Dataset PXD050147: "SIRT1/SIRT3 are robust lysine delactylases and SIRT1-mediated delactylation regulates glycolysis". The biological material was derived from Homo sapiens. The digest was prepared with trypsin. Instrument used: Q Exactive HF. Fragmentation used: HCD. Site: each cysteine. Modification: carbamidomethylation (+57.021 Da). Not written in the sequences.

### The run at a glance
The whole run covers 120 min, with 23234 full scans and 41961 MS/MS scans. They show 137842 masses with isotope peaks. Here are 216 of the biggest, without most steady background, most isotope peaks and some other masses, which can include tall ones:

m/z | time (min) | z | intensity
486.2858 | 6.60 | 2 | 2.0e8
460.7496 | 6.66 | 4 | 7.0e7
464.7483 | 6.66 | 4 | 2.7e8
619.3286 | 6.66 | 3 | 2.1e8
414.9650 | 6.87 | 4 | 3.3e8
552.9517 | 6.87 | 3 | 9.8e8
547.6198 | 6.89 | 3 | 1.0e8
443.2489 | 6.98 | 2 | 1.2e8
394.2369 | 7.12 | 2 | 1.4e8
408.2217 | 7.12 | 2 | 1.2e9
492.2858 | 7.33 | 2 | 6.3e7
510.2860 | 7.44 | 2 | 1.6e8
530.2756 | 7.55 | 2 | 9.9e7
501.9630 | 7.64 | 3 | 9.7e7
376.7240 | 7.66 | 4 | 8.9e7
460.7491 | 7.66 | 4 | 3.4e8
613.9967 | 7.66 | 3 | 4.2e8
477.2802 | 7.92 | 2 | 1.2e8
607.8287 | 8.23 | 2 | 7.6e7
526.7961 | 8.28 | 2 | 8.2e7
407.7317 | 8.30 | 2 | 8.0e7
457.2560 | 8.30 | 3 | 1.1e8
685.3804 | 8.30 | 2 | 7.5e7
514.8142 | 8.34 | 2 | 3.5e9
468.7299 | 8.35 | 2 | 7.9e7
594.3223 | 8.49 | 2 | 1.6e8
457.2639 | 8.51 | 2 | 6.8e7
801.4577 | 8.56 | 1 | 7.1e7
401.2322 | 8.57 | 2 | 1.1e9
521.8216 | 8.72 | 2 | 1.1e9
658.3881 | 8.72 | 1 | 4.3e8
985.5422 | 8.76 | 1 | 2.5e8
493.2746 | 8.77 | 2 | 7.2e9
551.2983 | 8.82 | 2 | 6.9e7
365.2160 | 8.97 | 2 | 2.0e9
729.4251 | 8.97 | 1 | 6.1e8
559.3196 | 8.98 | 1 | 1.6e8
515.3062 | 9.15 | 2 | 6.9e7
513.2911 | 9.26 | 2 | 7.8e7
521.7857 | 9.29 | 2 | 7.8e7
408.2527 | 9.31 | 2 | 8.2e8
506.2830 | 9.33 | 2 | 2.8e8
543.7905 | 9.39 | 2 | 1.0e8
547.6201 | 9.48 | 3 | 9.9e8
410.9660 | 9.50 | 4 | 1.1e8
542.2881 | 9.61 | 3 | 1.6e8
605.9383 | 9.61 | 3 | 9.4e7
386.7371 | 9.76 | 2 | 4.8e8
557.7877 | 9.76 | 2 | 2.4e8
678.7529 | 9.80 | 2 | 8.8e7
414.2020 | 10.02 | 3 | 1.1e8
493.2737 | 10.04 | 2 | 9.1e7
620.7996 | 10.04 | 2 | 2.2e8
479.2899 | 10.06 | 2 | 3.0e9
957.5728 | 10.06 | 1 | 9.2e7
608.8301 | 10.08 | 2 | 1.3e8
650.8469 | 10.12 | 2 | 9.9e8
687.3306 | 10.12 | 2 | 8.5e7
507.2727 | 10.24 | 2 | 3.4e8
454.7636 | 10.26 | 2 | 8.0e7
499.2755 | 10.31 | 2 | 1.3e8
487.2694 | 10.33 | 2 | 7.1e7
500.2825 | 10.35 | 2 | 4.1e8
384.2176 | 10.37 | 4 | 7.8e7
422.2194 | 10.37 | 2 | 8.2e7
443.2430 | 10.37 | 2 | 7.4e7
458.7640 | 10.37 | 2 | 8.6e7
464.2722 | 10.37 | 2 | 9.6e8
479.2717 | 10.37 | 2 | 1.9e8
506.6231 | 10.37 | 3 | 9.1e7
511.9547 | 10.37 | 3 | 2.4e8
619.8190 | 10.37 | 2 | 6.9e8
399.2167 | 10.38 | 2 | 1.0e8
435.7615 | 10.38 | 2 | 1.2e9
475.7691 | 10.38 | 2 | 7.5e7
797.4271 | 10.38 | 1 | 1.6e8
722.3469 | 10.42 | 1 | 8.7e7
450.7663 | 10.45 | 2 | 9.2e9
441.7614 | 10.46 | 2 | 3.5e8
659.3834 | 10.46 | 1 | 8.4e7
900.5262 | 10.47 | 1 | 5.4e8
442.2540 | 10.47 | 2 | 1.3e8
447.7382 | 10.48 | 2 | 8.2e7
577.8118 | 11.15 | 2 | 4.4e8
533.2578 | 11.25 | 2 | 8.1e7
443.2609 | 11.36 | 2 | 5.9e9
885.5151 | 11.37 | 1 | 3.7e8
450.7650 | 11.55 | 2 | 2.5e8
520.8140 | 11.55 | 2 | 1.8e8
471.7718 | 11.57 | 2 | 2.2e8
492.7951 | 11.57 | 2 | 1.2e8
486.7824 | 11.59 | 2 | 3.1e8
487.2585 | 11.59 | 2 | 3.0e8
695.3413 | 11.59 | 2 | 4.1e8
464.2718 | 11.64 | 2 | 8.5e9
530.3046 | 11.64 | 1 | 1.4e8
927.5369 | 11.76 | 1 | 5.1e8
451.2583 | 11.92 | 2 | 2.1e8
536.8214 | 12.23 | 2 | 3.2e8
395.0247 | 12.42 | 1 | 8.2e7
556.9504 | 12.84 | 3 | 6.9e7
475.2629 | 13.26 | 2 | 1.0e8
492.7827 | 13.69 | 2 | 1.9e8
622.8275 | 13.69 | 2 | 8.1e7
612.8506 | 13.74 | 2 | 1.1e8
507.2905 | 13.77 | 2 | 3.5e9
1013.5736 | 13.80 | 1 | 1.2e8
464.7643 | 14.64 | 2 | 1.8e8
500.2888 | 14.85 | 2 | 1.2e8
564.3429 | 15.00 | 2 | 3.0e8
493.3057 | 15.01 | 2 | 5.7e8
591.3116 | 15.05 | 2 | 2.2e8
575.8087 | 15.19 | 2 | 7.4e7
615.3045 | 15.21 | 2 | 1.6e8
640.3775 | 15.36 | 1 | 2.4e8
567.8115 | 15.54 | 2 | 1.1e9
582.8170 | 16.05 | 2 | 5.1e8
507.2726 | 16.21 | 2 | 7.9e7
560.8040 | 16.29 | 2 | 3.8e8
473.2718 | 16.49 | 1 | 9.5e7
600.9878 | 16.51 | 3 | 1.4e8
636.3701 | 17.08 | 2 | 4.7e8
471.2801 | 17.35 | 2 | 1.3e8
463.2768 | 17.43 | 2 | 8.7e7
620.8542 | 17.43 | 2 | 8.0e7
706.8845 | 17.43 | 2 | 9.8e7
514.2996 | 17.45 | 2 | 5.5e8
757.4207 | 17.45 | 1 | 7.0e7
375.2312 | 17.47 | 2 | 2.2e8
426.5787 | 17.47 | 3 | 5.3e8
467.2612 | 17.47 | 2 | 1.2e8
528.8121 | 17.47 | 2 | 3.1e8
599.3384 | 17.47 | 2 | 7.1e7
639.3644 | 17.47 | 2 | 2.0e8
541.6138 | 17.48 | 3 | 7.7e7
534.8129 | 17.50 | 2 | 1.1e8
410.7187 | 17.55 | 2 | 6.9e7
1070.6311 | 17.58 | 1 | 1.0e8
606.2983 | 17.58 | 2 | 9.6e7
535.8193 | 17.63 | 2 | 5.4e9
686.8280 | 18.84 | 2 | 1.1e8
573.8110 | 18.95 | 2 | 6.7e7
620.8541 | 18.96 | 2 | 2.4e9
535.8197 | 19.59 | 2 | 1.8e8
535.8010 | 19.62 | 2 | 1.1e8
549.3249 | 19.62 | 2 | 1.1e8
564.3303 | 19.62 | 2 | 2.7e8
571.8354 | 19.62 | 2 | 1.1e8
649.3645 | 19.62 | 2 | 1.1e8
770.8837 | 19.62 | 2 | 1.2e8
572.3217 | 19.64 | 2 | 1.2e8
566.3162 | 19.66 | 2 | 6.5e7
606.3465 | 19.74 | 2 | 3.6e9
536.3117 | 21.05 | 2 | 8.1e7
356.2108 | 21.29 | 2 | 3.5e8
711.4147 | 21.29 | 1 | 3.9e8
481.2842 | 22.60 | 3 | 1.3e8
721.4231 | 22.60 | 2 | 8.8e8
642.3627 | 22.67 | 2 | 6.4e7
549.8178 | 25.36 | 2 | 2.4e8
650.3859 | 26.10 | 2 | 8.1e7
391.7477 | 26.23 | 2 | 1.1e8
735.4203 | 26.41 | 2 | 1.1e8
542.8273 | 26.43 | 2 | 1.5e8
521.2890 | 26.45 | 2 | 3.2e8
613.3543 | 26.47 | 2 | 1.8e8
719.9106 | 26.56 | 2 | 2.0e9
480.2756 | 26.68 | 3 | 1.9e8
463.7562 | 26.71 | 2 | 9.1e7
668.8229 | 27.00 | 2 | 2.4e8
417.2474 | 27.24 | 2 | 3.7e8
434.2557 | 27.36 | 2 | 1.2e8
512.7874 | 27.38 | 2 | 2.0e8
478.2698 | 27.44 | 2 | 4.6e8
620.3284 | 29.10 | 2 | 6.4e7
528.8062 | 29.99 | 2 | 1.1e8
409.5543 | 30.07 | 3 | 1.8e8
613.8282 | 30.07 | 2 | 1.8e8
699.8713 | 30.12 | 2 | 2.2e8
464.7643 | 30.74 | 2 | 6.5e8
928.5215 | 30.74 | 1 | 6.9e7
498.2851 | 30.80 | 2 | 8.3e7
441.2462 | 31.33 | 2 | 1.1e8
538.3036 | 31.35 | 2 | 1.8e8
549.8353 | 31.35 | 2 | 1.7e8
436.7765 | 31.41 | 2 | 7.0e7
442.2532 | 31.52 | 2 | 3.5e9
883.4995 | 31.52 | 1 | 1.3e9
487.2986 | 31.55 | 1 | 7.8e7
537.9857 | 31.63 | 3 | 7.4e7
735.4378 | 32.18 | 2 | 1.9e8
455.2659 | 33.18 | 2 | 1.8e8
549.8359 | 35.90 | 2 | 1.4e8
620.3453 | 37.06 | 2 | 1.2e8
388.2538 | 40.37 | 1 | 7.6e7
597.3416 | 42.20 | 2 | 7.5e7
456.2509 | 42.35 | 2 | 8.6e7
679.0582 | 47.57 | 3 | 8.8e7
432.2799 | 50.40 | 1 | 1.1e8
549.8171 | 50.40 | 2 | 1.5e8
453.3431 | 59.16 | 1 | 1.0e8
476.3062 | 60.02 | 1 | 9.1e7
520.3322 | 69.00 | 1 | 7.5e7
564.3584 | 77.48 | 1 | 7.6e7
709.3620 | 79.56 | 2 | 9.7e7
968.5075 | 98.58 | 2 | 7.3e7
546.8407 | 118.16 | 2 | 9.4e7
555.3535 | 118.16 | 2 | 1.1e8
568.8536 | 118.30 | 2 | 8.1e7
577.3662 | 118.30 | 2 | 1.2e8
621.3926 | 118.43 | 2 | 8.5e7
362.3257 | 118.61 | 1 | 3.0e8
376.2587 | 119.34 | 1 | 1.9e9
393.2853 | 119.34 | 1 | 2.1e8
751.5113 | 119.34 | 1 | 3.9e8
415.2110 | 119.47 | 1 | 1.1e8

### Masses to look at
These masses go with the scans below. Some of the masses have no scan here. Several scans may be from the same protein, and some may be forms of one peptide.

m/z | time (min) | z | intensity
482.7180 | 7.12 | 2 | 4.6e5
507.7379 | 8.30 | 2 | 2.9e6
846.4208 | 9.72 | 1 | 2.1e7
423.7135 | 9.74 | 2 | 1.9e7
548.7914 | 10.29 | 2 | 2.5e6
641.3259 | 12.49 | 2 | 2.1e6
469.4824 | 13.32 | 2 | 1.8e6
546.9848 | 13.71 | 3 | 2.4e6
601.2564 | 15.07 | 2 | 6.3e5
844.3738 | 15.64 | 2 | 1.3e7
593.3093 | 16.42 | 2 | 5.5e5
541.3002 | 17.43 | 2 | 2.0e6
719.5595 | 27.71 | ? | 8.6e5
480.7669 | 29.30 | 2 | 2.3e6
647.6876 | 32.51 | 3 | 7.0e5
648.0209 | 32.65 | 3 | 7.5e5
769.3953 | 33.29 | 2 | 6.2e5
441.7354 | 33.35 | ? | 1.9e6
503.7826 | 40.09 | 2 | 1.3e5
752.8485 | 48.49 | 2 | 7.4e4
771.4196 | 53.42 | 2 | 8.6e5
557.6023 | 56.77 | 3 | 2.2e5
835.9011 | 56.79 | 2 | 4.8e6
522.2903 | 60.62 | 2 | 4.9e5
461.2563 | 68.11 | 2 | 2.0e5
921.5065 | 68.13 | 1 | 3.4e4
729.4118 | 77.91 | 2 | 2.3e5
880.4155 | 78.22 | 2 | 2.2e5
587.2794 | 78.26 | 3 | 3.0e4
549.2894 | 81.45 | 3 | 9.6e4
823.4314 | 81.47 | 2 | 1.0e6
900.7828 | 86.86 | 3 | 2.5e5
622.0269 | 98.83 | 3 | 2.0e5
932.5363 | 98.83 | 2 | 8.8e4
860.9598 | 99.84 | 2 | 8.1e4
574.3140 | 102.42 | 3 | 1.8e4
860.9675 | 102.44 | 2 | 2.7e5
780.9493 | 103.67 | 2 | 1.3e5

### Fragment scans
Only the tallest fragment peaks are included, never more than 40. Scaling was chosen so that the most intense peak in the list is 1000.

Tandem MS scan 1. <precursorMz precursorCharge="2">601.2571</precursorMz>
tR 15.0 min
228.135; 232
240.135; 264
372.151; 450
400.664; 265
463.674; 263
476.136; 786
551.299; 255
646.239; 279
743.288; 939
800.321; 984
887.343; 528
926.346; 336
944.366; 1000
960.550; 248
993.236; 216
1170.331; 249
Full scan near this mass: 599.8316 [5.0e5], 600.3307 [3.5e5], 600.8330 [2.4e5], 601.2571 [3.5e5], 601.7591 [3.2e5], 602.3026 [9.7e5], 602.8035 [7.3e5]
Sequence: SGLGSGPK[Acetyl]CCH, near certain, 99%
What each peak is: 228.135 GLG internal; 240.135 b3-H2O; 372.151 y5++; 400.664 y6++; 463.674 y8-H2O++; 476.136 y3; 646.239 y4; 743.288 y5; 800.321 y6; 887.343 y7; 926.346 y8-H2O; 944.366 y8

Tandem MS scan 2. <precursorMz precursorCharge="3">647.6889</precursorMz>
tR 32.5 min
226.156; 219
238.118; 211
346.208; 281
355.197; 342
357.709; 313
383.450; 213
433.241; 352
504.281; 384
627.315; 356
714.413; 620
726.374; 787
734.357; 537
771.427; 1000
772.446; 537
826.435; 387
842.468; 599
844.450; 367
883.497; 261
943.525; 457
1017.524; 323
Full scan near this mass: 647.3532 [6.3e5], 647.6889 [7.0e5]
Sequence: KPESNAVTK[Acetyl]TAGPIASAQK isolated at M+1, near certain, 99%
What each peak is: 226.156 b2; 346.208 y3; 355.197 b3; 357.709 y7++; 433.241 y4; 504.281 y5; 627.315 b6; 714.413 y7; 726.374 b7; 771.427 y8; 842.468 y9; 943.525 y10

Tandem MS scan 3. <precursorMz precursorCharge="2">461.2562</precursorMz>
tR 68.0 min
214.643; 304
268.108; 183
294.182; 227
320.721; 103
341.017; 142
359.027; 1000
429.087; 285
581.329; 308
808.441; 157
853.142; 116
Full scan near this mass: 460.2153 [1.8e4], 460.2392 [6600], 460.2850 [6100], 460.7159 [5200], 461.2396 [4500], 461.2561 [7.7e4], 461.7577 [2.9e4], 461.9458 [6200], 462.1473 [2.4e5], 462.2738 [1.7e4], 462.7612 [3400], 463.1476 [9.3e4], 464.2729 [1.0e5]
Sequence: [Acetyl]-AGK[Acetyl]SSLFK, very likely, 90%
What each peak is: 294.182 y2; 581.329 y5; 808.441 y7

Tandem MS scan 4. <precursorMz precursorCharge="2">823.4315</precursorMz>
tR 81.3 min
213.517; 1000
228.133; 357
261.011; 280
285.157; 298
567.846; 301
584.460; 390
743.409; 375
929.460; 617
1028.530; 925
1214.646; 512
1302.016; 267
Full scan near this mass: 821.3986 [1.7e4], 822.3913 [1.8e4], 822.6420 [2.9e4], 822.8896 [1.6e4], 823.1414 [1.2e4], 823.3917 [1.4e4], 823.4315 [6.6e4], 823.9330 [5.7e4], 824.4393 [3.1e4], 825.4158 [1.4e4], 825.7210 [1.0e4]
Sequence: GK[Acetyl]GFSVVADTPELQR, very likely, 90%
What each peak is: 228.133 b2; 285.157 b3; 743.409 y6; 929.460 y8; 1028.530 y9; 1214.646 y11

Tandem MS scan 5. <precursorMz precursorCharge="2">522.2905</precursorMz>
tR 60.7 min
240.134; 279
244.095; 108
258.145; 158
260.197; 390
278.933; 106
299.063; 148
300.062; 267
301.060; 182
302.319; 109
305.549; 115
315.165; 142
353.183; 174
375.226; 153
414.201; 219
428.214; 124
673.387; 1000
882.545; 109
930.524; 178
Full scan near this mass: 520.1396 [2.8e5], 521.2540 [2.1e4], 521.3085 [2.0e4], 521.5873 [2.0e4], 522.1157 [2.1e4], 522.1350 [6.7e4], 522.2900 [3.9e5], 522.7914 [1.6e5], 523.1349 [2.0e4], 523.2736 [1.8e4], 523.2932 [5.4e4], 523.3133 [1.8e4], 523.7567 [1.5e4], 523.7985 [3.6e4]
Sequence: [Acetyl]-ASK[Acetyl]GLQDLK, near certain, 99%
What each peak is: 240.134 SK[Acetyl]-H2O internal; 244.095 QD internal; 258.145 SK[Acetyl] internal; 260.197 y2; 315.165 SK[Acetyl]G internal; 353.183 b3-H2O; 375.226 y3; 414.201 GLQD internal; 428.214 b4; 673.387 y6; 930.524 y8

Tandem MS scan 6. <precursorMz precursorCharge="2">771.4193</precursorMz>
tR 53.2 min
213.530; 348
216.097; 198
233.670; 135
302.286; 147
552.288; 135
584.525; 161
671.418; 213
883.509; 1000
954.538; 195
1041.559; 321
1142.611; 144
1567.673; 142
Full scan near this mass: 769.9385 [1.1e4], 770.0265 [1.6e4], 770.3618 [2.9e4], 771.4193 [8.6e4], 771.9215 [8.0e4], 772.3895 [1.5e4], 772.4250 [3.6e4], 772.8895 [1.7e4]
Sequence: LATNTSAPDLK[Acetyl]NVR, very likely, 90%
What each peak is: 216.097 TN internal; 671.418 y5; 883.509 y7; 954.538 y8; 1041.559 y9; 1142.611 y10

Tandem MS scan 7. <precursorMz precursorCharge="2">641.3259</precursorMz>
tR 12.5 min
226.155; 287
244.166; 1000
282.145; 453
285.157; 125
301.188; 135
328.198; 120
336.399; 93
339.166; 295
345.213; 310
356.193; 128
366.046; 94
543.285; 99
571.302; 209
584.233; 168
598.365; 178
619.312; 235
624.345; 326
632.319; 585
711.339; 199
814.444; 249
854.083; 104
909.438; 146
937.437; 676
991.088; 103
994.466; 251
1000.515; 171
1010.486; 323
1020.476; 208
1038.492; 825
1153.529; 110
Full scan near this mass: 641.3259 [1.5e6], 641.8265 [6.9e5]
Sequence: [Gln->pyro-Glu]-QK[Acetyl]GESRPETPK, near certain, 99%
What each peak is: 226.155 y2-H2O; 244.166 y2; 282.145 b2; 339.166 b3; 345.213 y3; 571.302 y5; 632.319 precursor-H2O++; 711.339 b6; 814.444 y7; 909.438 a8; 937.437 b8; 1000.515 y9; 1010.486 a9; 1020.476 b9-H2O; 1038.492 b9

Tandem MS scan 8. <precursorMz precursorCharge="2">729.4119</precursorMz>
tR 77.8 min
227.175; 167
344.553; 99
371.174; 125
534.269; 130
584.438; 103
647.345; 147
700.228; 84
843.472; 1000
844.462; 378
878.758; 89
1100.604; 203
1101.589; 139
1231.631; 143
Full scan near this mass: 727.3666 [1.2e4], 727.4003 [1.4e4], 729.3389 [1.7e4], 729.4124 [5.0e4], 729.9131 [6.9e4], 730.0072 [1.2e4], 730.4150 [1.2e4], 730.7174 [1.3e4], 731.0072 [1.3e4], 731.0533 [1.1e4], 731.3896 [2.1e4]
Sequence: ILMSK[Acetyl]PVLSGGTGR, very likely, 90%
What each peak is: 227.175 b2; 534.269 y6; 647.345 y7; 843.472 y9; 1100.604 y11; 1231.631 y12

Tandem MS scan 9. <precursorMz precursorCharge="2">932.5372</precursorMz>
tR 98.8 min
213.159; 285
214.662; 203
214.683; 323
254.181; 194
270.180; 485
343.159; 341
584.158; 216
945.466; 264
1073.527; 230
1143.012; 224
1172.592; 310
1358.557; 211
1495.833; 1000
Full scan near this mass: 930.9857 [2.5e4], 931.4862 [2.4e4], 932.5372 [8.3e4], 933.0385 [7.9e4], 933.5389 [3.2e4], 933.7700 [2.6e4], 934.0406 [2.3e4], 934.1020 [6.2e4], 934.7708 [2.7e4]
Sequence: VLGVPIIVQASQAEK[Acetyl]NR, very likely, 90%
What each peak is: 213.159 b2; 270.180 b3; 945.466 y8; 1073.527 y9; 1172.592 y10; 1495.833 y13

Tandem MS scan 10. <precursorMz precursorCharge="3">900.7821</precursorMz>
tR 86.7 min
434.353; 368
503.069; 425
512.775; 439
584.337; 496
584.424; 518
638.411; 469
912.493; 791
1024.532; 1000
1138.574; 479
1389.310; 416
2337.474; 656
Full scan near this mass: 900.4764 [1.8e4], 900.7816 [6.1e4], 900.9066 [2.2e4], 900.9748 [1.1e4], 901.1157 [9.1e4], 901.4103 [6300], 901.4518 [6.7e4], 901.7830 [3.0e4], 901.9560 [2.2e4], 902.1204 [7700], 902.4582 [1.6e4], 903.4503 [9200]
Sequence: SSK[Acetyl]GGPGSAVSPYPTFNPSSDVAALHK, toss-up, 60%
What each peak is: 512.775 y10++; 1024.532 y10; 1138.574 y11

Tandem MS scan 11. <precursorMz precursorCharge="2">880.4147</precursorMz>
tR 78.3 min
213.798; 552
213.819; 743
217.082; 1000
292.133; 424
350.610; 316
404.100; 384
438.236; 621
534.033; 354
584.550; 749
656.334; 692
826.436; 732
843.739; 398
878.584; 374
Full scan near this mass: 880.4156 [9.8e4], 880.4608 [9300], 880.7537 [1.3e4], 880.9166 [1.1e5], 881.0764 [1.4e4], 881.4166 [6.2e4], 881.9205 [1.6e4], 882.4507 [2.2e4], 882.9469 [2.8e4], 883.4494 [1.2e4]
Sequence: SEIDM[Oxidation]NDIK[Acetyl]AFYQK, very likely, 90%
What each peak is: 217.082 b2; 438.236 y3; 656.334 y5; 826.436 y6

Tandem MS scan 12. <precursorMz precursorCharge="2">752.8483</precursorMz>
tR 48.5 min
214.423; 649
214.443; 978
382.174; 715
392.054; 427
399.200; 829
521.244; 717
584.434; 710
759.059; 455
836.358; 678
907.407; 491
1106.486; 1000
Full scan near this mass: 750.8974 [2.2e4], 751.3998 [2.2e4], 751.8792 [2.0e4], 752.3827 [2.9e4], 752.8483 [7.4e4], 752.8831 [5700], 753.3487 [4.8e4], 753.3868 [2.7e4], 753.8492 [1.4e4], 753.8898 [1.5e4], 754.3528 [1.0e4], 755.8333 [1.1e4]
Sequence: NNK[Acetyl]AQAWEDCVK, very likely, 90%
What each peak is: 382.174 b3-NH3; 399.200 b3; 521.244 y4; 836.358 y6; 907.407 y7; 1106.486 y9

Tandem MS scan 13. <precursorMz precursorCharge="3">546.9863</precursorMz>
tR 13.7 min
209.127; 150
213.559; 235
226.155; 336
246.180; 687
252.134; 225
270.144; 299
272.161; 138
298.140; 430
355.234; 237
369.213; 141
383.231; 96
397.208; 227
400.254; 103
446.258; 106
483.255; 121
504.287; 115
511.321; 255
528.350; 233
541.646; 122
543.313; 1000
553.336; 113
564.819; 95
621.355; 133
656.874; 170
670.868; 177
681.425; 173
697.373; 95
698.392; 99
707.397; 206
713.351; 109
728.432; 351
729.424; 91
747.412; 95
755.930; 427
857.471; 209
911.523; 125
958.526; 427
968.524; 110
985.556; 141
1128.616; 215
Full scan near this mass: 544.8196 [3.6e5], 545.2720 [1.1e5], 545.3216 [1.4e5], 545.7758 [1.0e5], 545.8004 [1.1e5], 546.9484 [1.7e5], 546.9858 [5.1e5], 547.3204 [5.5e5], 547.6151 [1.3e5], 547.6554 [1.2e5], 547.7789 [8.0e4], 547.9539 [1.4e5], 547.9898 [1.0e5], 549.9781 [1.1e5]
Sequence: KPTAIK[Acetyl]TEGKPAEVK, near certain, 99%
What each peak is: 209.127 b2-NH3; 226.155 b2; 246.180 y2; 252.134 PTA-H2O internal; 270.144 PTA internal; 272.161 y5++; 298.140 PAE internal; 355.234 AIK[Acetyl] internal; 383.231 b7-NH3++; 397.208 PAEV internal; 446.258 y4; 504.287 y14+++; 511.321 b5; 543.313 y5; 553.336 PTAIK[Acetyl] internal; 564.819 y10++; 621.355 y11++; 656.874 y12++; 681.425 b6; 698.392 y13-H2O++; 707.397 y13++; 728.432 y7; 747.412 y14-NH3++; 755.930 y14++; 857.471 y8; 911.523 b8; 958.526 y9; 968.524 b9; 1128.616 y10

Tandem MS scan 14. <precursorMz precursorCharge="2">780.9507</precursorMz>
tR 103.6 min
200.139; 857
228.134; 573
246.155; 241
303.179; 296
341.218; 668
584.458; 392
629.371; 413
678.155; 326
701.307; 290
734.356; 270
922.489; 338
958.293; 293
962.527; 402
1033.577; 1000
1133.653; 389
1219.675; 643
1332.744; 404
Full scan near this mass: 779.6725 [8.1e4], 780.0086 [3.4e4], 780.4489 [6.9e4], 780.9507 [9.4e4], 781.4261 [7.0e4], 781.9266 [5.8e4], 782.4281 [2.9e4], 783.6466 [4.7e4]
Sequence: NLLSVAYK[Acetyl]NVIGAR isolated at M+1, near certain, 99%
What each peak is: 200.139 a2; 228.134 b2; 246.155 y2; 303.179 y3; 341.218 b3; 629.371 y6; 1033.577 y9; 1219.675 y11

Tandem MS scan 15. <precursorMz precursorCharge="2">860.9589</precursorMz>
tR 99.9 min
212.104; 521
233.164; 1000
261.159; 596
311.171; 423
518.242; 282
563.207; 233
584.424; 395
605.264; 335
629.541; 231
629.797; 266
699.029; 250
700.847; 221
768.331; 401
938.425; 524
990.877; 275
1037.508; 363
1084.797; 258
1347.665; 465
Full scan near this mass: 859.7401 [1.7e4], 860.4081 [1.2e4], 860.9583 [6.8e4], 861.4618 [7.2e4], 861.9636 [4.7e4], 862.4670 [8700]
Sequence: FIIPNVVK[Acetyl]YSPNCK, near certain, 99%
What each peak is: 212.104 PN internal; 233.164 a2; 261.159 b2; 311.171 PNV internal; 518.242 y4; 605.264 y5; 768.331 y6; 938.425 y7; 1037.508 y8; 1347.665 y11

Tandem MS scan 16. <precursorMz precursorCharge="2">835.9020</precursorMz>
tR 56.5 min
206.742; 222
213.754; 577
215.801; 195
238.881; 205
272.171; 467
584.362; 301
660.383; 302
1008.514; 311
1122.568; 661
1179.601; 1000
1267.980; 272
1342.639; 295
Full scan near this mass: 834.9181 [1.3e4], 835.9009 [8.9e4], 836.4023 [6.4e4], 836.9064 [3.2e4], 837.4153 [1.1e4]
Sequence: SSGPYGGGGQYFAK[Acetyl]PR, very likely, 90%
What each peak is: 272.171 y2; 660.383 y5; 1008.514 y8; 1122.568 y10; 1179.601 y11; 1342.639 y12

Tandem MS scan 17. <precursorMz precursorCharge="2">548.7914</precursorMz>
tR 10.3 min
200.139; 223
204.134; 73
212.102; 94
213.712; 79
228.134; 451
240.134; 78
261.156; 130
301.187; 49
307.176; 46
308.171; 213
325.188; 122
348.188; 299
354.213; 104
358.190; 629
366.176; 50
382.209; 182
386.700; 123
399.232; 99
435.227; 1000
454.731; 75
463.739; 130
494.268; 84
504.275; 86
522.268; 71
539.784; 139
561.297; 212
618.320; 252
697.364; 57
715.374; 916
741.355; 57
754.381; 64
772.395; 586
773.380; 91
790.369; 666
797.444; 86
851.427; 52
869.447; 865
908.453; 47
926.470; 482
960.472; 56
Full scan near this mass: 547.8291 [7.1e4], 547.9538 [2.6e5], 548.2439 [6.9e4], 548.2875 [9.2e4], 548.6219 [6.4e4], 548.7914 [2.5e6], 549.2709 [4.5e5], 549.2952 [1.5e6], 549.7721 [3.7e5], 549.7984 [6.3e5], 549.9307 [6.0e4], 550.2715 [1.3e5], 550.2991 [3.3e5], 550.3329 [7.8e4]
Sequence: K[Acetyl]GPGPGGGVSGGK, very likely, 85% or [Acetyl]-KGPGPGGGVSGGK, long shot, 15%
What each peak is (best match): 200.139 a2; 204.134 y2; 212.102 GPG internal; 228.134 b2; 261.156 y3; 307.176 b3-H2O; 325.188 b3; 348.188 y4; 354.213 a4; 358.190 y9++; 366.176 PGPGG internal; 382.209 b4; 386.700 y10++; 435.227 y11++; 454.731 y12-H2O++; 463.739 y12++; 504.275 y6; 539.784 precursor-H2O++; 561.297 y7; 618.320 y8; 697.364 y9-H2O; 715.374 y9; 754.381 y10-H2O; 772.395 y10; 869.447 y11; 908.453 y12-H2O; 926.470 y12

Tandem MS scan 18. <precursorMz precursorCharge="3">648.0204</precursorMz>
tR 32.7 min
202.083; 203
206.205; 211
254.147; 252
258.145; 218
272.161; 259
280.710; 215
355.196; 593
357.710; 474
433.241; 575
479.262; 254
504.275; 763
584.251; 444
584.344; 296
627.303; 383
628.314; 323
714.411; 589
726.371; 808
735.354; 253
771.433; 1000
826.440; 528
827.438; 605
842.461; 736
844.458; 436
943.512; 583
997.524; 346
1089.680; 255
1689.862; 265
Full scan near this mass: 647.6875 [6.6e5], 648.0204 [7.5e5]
Sequence: KPESNAVTK[Acetyl]TAGPIASAQK isolated at M+2, near certain, 99%
What each peak is: 254.147 TK[Acetyl]-H2O internal; 258.145 y2-NH3; 272.161 TK[Acetyl] internal; 355.196 b3; 357.710 y7++; 433.241 y4; 504.275 y5; 627.303 b6; 714.411 y7; 726.371 b7; 771.433 y8; 827.438 b8; 842.461 y9; 943.512 y10; 997.524 b9

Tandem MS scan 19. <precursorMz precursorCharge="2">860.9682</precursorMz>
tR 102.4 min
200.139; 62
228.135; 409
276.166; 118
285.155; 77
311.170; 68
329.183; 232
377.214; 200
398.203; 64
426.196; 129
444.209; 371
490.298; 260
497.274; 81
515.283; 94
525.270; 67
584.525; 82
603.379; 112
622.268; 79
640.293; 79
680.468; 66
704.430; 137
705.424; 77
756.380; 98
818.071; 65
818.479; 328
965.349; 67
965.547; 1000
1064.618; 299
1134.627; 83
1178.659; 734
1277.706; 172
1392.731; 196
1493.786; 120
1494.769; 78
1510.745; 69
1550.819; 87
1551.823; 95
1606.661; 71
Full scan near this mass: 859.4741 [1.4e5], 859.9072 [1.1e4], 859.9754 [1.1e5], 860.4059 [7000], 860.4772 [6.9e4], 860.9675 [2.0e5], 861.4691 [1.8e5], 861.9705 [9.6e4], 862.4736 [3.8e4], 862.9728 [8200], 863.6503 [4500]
Sequence: K[Acetyl]GTDVNVFNTILTTR, near certain, 98%
What each peak is: 200.139 a2; 228.135 b2; 276.166 y2; 311.170 b3-H2O; 329.183 b3; 377.214 y3; 426.196 b4-H2O; 444.209 b4; 490.298 y4; 525.270 b5-H2O; 603.379 y5; 640.293 b6-NH3; 704.430 y6; 756.380 b7; 818.479 y7; 965.547 y8; 1064.618 y9; 1178.659 y10; 1277.706 y11; 1392.731 y12; 1493.786 y13; 1550.819 y14; 1551.823 y14 iso1

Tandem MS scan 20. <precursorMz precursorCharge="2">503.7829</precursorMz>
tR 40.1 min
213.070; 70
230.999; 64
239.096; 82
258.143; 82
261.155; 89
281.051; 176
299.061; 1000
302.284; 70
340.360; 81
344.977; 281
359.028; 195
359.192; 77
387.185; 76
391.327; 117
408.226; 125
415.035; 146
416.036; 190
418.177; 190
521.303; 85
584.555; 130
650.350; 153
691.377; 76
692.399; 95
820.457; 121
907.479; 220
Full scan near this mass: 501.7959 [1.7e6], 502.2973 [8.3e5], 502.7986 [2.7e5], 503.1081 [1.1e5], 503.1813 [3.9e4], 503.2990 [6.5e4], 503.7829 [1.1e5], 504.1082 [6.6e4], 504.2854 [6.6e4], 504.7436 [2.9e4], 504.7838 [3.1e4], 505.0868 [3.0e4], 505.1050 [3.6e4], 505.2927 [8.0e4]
Sequence: VSK[Acetyl]EIFNK, near certain, 99%
What each peak is: 261.155 y2; 408.226 y3; 521.303 y4; 650.350 y5; 820.457 y6; 907.479 y7

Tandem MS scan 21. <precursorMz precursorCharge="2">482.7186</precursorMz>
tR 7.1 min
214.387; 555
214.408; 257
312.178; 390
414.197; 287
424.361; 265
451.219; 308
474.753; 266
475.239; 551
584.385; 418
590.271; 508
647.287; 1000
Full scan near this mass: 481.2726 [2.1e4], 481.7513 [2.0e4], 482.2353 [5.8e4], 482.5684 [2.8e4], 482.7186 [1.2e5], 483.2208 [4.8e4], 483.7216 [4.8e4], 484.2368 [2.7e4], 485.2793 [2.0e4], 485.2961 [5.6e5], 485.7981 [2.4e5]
Sequence: M[Oxidation]K[Acetyl]GDYHR, very likely, 85% or [Acetyl]-M[Oxidation]KGDYHR, long shot, 10%
What each peak is (best match): 312.178 y2; 475.239 y3; 590.271 y4; 647.287 y5

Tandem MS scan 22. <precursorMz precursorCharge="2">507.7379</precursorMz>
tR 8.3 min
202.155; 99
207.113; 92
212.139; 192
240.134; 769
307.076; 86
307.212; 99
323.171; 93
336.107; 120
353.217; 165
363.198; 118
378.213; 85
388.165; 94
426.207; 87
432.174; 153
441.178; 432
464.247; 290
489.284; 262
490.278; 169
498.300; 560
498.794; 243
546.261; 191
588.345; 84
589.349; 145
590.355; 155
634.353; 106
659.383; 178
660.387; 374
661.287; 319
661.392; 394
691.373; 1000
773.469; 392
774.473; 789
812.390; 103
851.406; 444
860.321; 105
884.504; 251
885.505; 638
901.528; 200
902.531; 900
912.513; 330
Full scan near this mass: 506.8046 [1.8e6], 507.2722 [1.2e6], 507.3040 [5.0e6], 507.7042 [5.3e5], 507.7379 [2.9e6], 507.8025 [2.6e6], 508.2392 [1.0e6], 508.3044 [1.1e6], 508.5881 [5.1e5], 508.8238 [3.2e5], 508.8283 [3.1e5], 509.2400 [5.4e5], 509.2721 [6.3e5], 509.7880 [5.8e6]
Sequence: YCGK[Acetyl]TTSR, very likely, 95%
What each peak is: 363.198 y3; 426.207 y7++; 464.247 y4; 634.353 y5; 691.373 y6; 851.406 y7

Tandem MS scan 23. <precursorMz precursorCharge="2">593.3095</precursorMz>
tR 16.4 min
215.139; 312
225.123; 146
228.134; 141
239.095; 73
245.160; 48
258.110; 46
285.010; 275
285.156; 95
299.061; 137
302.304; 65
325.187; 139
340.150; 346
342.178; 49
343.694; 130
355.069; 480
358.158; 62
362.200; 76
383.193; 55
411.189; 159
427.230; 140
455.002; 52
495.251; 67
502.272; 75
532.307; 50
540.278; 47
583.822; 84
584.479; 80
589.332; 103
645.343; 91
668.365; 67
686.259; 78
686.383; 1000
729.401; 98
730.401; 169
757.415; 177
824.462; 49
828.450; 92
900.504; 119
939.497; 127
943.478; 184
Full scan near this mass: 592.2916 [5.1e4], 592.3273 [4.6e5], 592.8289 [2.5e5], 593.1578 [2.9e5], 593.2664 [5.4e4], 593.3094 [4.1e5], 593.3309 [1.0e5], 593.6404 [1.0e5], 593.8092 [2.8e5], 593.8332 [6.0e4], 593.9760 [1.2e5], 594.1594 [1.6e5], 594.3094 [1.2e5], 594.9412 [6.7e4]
Sequence: ELDAAPGK[Acetyl]SQK, near certain, 98%
What each peak is: 215.139 a2; 225.123 b2-H2O; 228.134 GK[Acetyl] internal; 325.187 PGK[Acetyl] internal; 340.150 b3-H2O; 343.694 y6++; 358.158 b3; 362.200 y3; 411.189 b4-H2O; 532.307 y4; 540.278 PGK[Acetyl]SQ internal; 589.332 y5; 668.365 y6-H2O; 686.383 y6; 757.415 y7; 828.450 y8; 943.478 y9

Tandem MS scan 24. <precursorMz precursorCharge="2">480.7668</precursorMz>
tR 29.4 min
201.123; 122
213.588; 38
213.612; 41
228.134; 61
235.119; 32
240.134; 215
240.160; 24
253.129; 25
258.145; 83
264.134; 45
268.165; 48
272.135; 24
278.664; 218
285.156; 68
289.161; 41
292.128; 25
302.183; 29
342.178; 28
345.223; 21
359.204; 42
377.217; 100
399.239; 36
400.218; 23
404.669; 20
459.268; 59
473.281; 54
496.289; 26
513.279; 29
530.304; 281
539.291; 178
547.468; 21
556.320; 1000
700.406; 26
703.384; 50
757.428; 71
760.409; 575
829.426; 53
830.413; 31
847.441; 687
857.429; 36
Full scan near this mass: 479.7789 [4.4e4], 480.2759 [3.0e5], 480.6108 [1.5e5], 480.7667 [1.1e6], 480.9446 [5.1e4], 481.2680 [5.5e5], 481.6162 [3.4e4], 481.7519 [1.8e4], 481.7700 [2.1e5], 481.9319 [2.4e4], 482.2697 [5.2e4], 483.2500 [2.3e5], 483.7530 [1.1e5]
Sequence: ISGFPK[Acetyl]NR, likely, 70% or LSGFPK[Acetyl]NR, long shot, 30%
What each peak is (best match): 201.123 b2; 240.134 b3-H2O; 258.145 b3; 268.165 PK[Acetyl] internal; 272.135 y2-NH3; 278.664 y4++; 285.156 K[Acetyl]N internal; 289.161 y2; 292.128 SGF internal; 459.268 y3; 539.291 y4-NH3; 556.320 y4; 703.384 y5; 760.409 y6; 829.426 y7-H2O; 830.413 y7-NH3; 847.441 y7

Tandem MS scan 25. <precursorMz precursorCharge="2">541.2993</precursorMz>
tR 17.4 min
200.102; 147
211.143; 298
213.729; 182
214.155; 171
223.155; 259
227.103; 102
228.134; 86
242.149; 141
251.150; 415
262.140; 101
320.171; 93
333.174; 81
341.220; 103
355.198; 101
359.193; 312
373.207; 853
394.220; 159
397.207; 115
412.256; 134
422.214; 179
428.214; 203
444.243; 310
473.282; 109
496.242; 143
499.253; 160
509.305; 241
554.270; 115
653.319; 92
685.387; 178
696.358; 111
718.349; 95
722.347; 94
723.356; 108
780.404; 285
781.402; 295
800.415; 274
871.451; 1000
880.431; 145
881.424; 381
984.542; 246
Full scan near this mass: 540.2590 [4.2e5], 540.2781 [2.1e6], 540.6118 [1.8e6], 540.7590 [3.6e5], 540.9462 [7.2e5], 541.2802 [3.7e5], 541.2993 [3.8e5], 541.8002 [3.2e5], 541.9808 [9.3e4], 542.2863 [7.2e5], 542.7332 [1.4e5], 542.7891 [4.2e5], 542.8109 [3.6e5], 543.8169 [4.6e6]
Sequence: PIADAK[Acetyl]APEK, near certain, 99%
What each peak is: 211.143 b2; 355.198 b7++; 373.207 y3; 397.207 b4; 428.214 ADAK[Acetyl] internal; 444.243 y4; 685.387 y6; 800.415 y7; 871.451 y8; 984.542 y9

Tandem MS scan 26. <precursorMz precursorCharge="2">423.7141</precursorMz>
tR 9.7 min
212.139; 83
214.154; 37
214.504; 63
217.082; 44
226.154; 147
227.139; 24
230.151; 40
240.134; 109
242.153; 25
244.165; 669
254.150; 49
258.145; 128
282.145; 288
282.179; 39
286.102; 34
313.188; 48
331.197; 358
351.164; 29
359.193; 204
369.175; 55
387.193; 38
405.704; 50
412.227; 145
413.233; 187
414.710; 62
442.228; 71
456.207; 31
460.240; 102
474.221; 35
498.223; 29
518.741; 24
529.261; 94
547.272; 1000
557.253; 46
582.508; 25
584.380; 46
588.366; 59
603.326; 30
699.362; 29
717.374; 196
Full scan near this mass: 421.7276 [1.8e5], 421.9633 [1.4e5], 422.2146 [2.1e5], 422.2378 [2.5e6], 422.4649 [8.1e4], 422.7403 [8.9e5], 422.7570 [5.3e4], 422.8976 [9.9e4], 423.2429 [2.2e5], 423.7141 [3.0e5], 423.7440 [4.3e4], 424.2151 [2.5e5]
Sequence: [Acetyl]-SK[Acetyl]SESPK, near certain, 99%
What each peak is: 217.082 SE internal; 226.154 y2-H2O; 227.139 y2-NH3; 230.151 K[Acetyl]S-CO internal; 240.134 K[Acetyl]S-H2O internal; 244.165 y2; 258.145 K[Acetyl]S internal; 282.145 b2-H2O; 313.188 y3-H2O; 331.197 y3; 359.193 y6++; 369.175 b3-H2O; 414.710 precursor-H2O++; 442.228 y4-H2O; 460.240 y4; 474.221 K[Acetyl]SES internal; 498.223 b4-H2O; 529.261 y5-H2O; 547.272 y5; 699.362 y6-H2O; 717.374 y6

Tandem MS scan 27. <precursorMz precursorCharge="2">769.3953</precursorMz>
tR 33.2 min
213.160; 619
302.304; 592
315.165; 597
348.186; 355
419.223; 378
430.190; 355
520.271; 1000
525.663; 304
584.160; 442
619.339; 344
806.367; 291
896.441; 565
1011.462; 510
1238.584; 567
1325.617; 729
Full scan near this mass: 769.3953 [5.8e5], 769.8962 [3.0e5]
Sequence: IVSGK[Acetyl]DYNVTANSK, near certain, 99%
What each peak is: 213.160 b2; 315.165 SGK[Acetyl] internal; 348.186 y3; 419.223 y4; 430.190 SGK[Acetyl]D internal; 520.271 y5; 619.339 y6; 896.441 y8; 1011.462 y9; 1238.584 y11; 1325.617 y12

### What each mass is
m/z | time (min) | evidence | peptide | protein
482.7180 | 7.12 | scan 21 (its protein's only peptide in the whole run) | M[Oxidation]K[Acetyl]GDYHR (site uncertain) | YWHAE (rests on one peptide)
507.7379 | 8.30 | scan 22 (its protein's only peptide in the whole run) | YCGK[Acetyl]TTSR | AATF (rests on one peptide)
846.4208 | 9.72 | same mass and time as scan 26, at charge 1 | [Acetyl]-SK[Acetyl]SESPK | HNRNPA1 (or a close relative)
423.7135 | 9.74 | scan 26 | [Acetyl]-SK[Acetyl]SESPK | HNRNPA1 (or a close relative)
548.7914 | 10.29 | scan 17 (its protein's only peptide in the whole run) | K[Acetyl]GPGPGGGVSGGK (site uncertain) | AGFG2 (rests on one peptide)
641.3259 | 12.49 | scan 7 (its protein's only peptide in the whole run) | [Gln->pyro-Glu]-QK[Acetyl]GESRPETPK | NIPBL (rests on one peptide)
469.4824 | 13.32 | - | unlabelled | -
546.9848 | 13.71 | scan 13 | KPTAIK[Acetyl]TEGKPAEVK | MAP4
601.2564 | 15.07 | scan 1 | SGLGSGPK[Acetyl]CCH | MGST3
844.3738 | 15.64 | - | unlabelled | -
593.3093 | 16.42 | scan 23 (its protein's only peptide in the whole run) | ELDAAPGK[Acetyl]SQK | SDAD1 (rests on one peptide)
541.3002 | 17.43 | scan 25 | PIADAK[Acetyl]APEK | MAP4
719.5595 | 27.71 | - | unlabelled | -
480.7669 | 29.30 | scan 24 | ISGFPK[Acetyl]NR (I or L uncertain) | LDHA (or a close relative)
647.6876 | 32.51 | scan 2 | KPESNAVTK[Acetyl]TAGPIASAQK isolated at M+1 | MAP4
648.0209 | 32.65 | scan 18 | KPESNAVTK[Acetyl]TAGPIASAQK isolated at M+2 | MAP4
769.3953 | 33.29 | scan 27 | IVSGK[Acetyl]DYNVTANSK | LDHA
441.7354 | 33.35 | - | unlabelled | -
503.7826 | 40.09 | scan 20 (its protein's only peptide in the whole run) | VSK[Acetyl]EIFNK | EXOSC5 (rests on one peptide)
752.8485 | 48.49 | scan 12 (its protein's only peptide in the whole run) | NNK[Acetyl]AQAWEDCVK | UBN1 (rests on one peptide)
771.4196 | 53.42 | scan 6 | LATNTSAPDLK[Acetyl]NVR | MAP4
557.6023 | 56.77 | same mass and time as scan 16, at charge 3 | SSGPYGGGGQYFAK[Acetyl]PR | HNRNPA1
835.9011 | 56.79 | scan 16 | SSGPYGGGGQYFAK[Acetyl]PR | HNRNPA1
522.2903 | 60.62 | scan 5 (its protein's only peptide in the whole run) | [Acetyl]-ASK[Acetyl]GLQDLK | ADIRF (rests on one peptide)
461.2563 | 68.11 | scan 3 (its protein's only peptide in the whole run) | [Acetyl]-AGK[Acetyl]SSLFK | RAB9A (rests on one peptide)
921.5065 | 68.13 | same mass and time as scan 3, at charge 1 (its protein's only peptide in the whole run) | [Acetyl]-AGK[Acetyl]SSLFK | RAB9A (rests on one peptide)
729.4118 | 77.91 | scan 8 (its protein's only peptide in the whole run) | ILMSK[Acetyl]PVLSGGTGR | ZMYND8 (rests on one peptide)
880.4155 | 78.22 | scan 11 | SEIDM[Oxidation]NDIK[Acetyl]AFYQK | ANXA1
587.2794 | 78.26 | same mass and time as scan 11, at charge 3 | SEIDM[Oxidation]NDIK[Acetyl]AFYQK | ANXA1
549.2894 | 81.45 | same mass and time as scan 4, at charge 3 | GK[Acetyl]GFSVVADTPELQR | LASP1
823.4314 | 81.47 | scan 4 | GK[Acetyl]GFSVVADTPELQR | LASP1
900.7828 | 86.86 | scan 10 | SSK[Acetyl]GGPGSAVSPYPTFNPSSDVAALHK (uncertain) | ANXA1, if the peptide is right
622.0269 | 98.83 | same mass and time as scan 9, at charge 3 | VLGVPIIVQASQAEK[Acetyl]NR | RBM39
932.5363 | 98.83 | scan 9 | VLGVPIIVQASQAEK[Acetyl]NR | RBM39
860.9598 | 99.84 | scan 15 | FIIPNVVK[Acetyl]YSPNCK | LDHA
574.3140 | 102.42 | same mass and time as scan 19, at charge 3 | K[Acetyl]GTDVNVFNTILTTR | ANXA1
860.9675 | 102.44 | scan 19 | K[Acetyl]GTDVNVFNTILTTR | ANXA1
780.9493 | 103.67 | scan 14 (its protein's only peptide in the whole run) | NLLSVAYK[Acetyl]NVIGAR isolated at M+1 | YWHAE (rests on one peptide)

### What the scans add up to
- Scans 2, 6, 13, 18 and 25: 4 peptides of Microtubule-associated protein 4 (MAP4, P27816). These scans cover residues 775-784, 833-847, 923-936 and 968-986 of its 1152 residues.
- Scans 11 and 19: 2 peptides of Annexin A1 (ANXA1, P04083). These scans cover residues 214-228 and 304-317 of its 346 residues. Scan 10 may belong here too.
- Scans 14 and 21: 2 peptides of 14-3-3 protein epsilon (YWHAE, P62258). These scans cover residues 43-56 and 124-130 of its 255 residues.
- Scans 15, 24 and 27: 3 peptides of L-lactate dehydrogenase A chain (LDHA, P00338). These scans cover residues 77-90, 119-132 and 150-157 of its 332 residues. 1 of the peptides could also come from a close relative.
- Scans 16 and 26: 2 peptides of Heterogeneous nuclear ribonucleoprotein A1 (HNRNPA1, P09651). These scans cover residues 2-8 and 337-352 of its 372 residues. 1 of the peptides could also come from a close relative.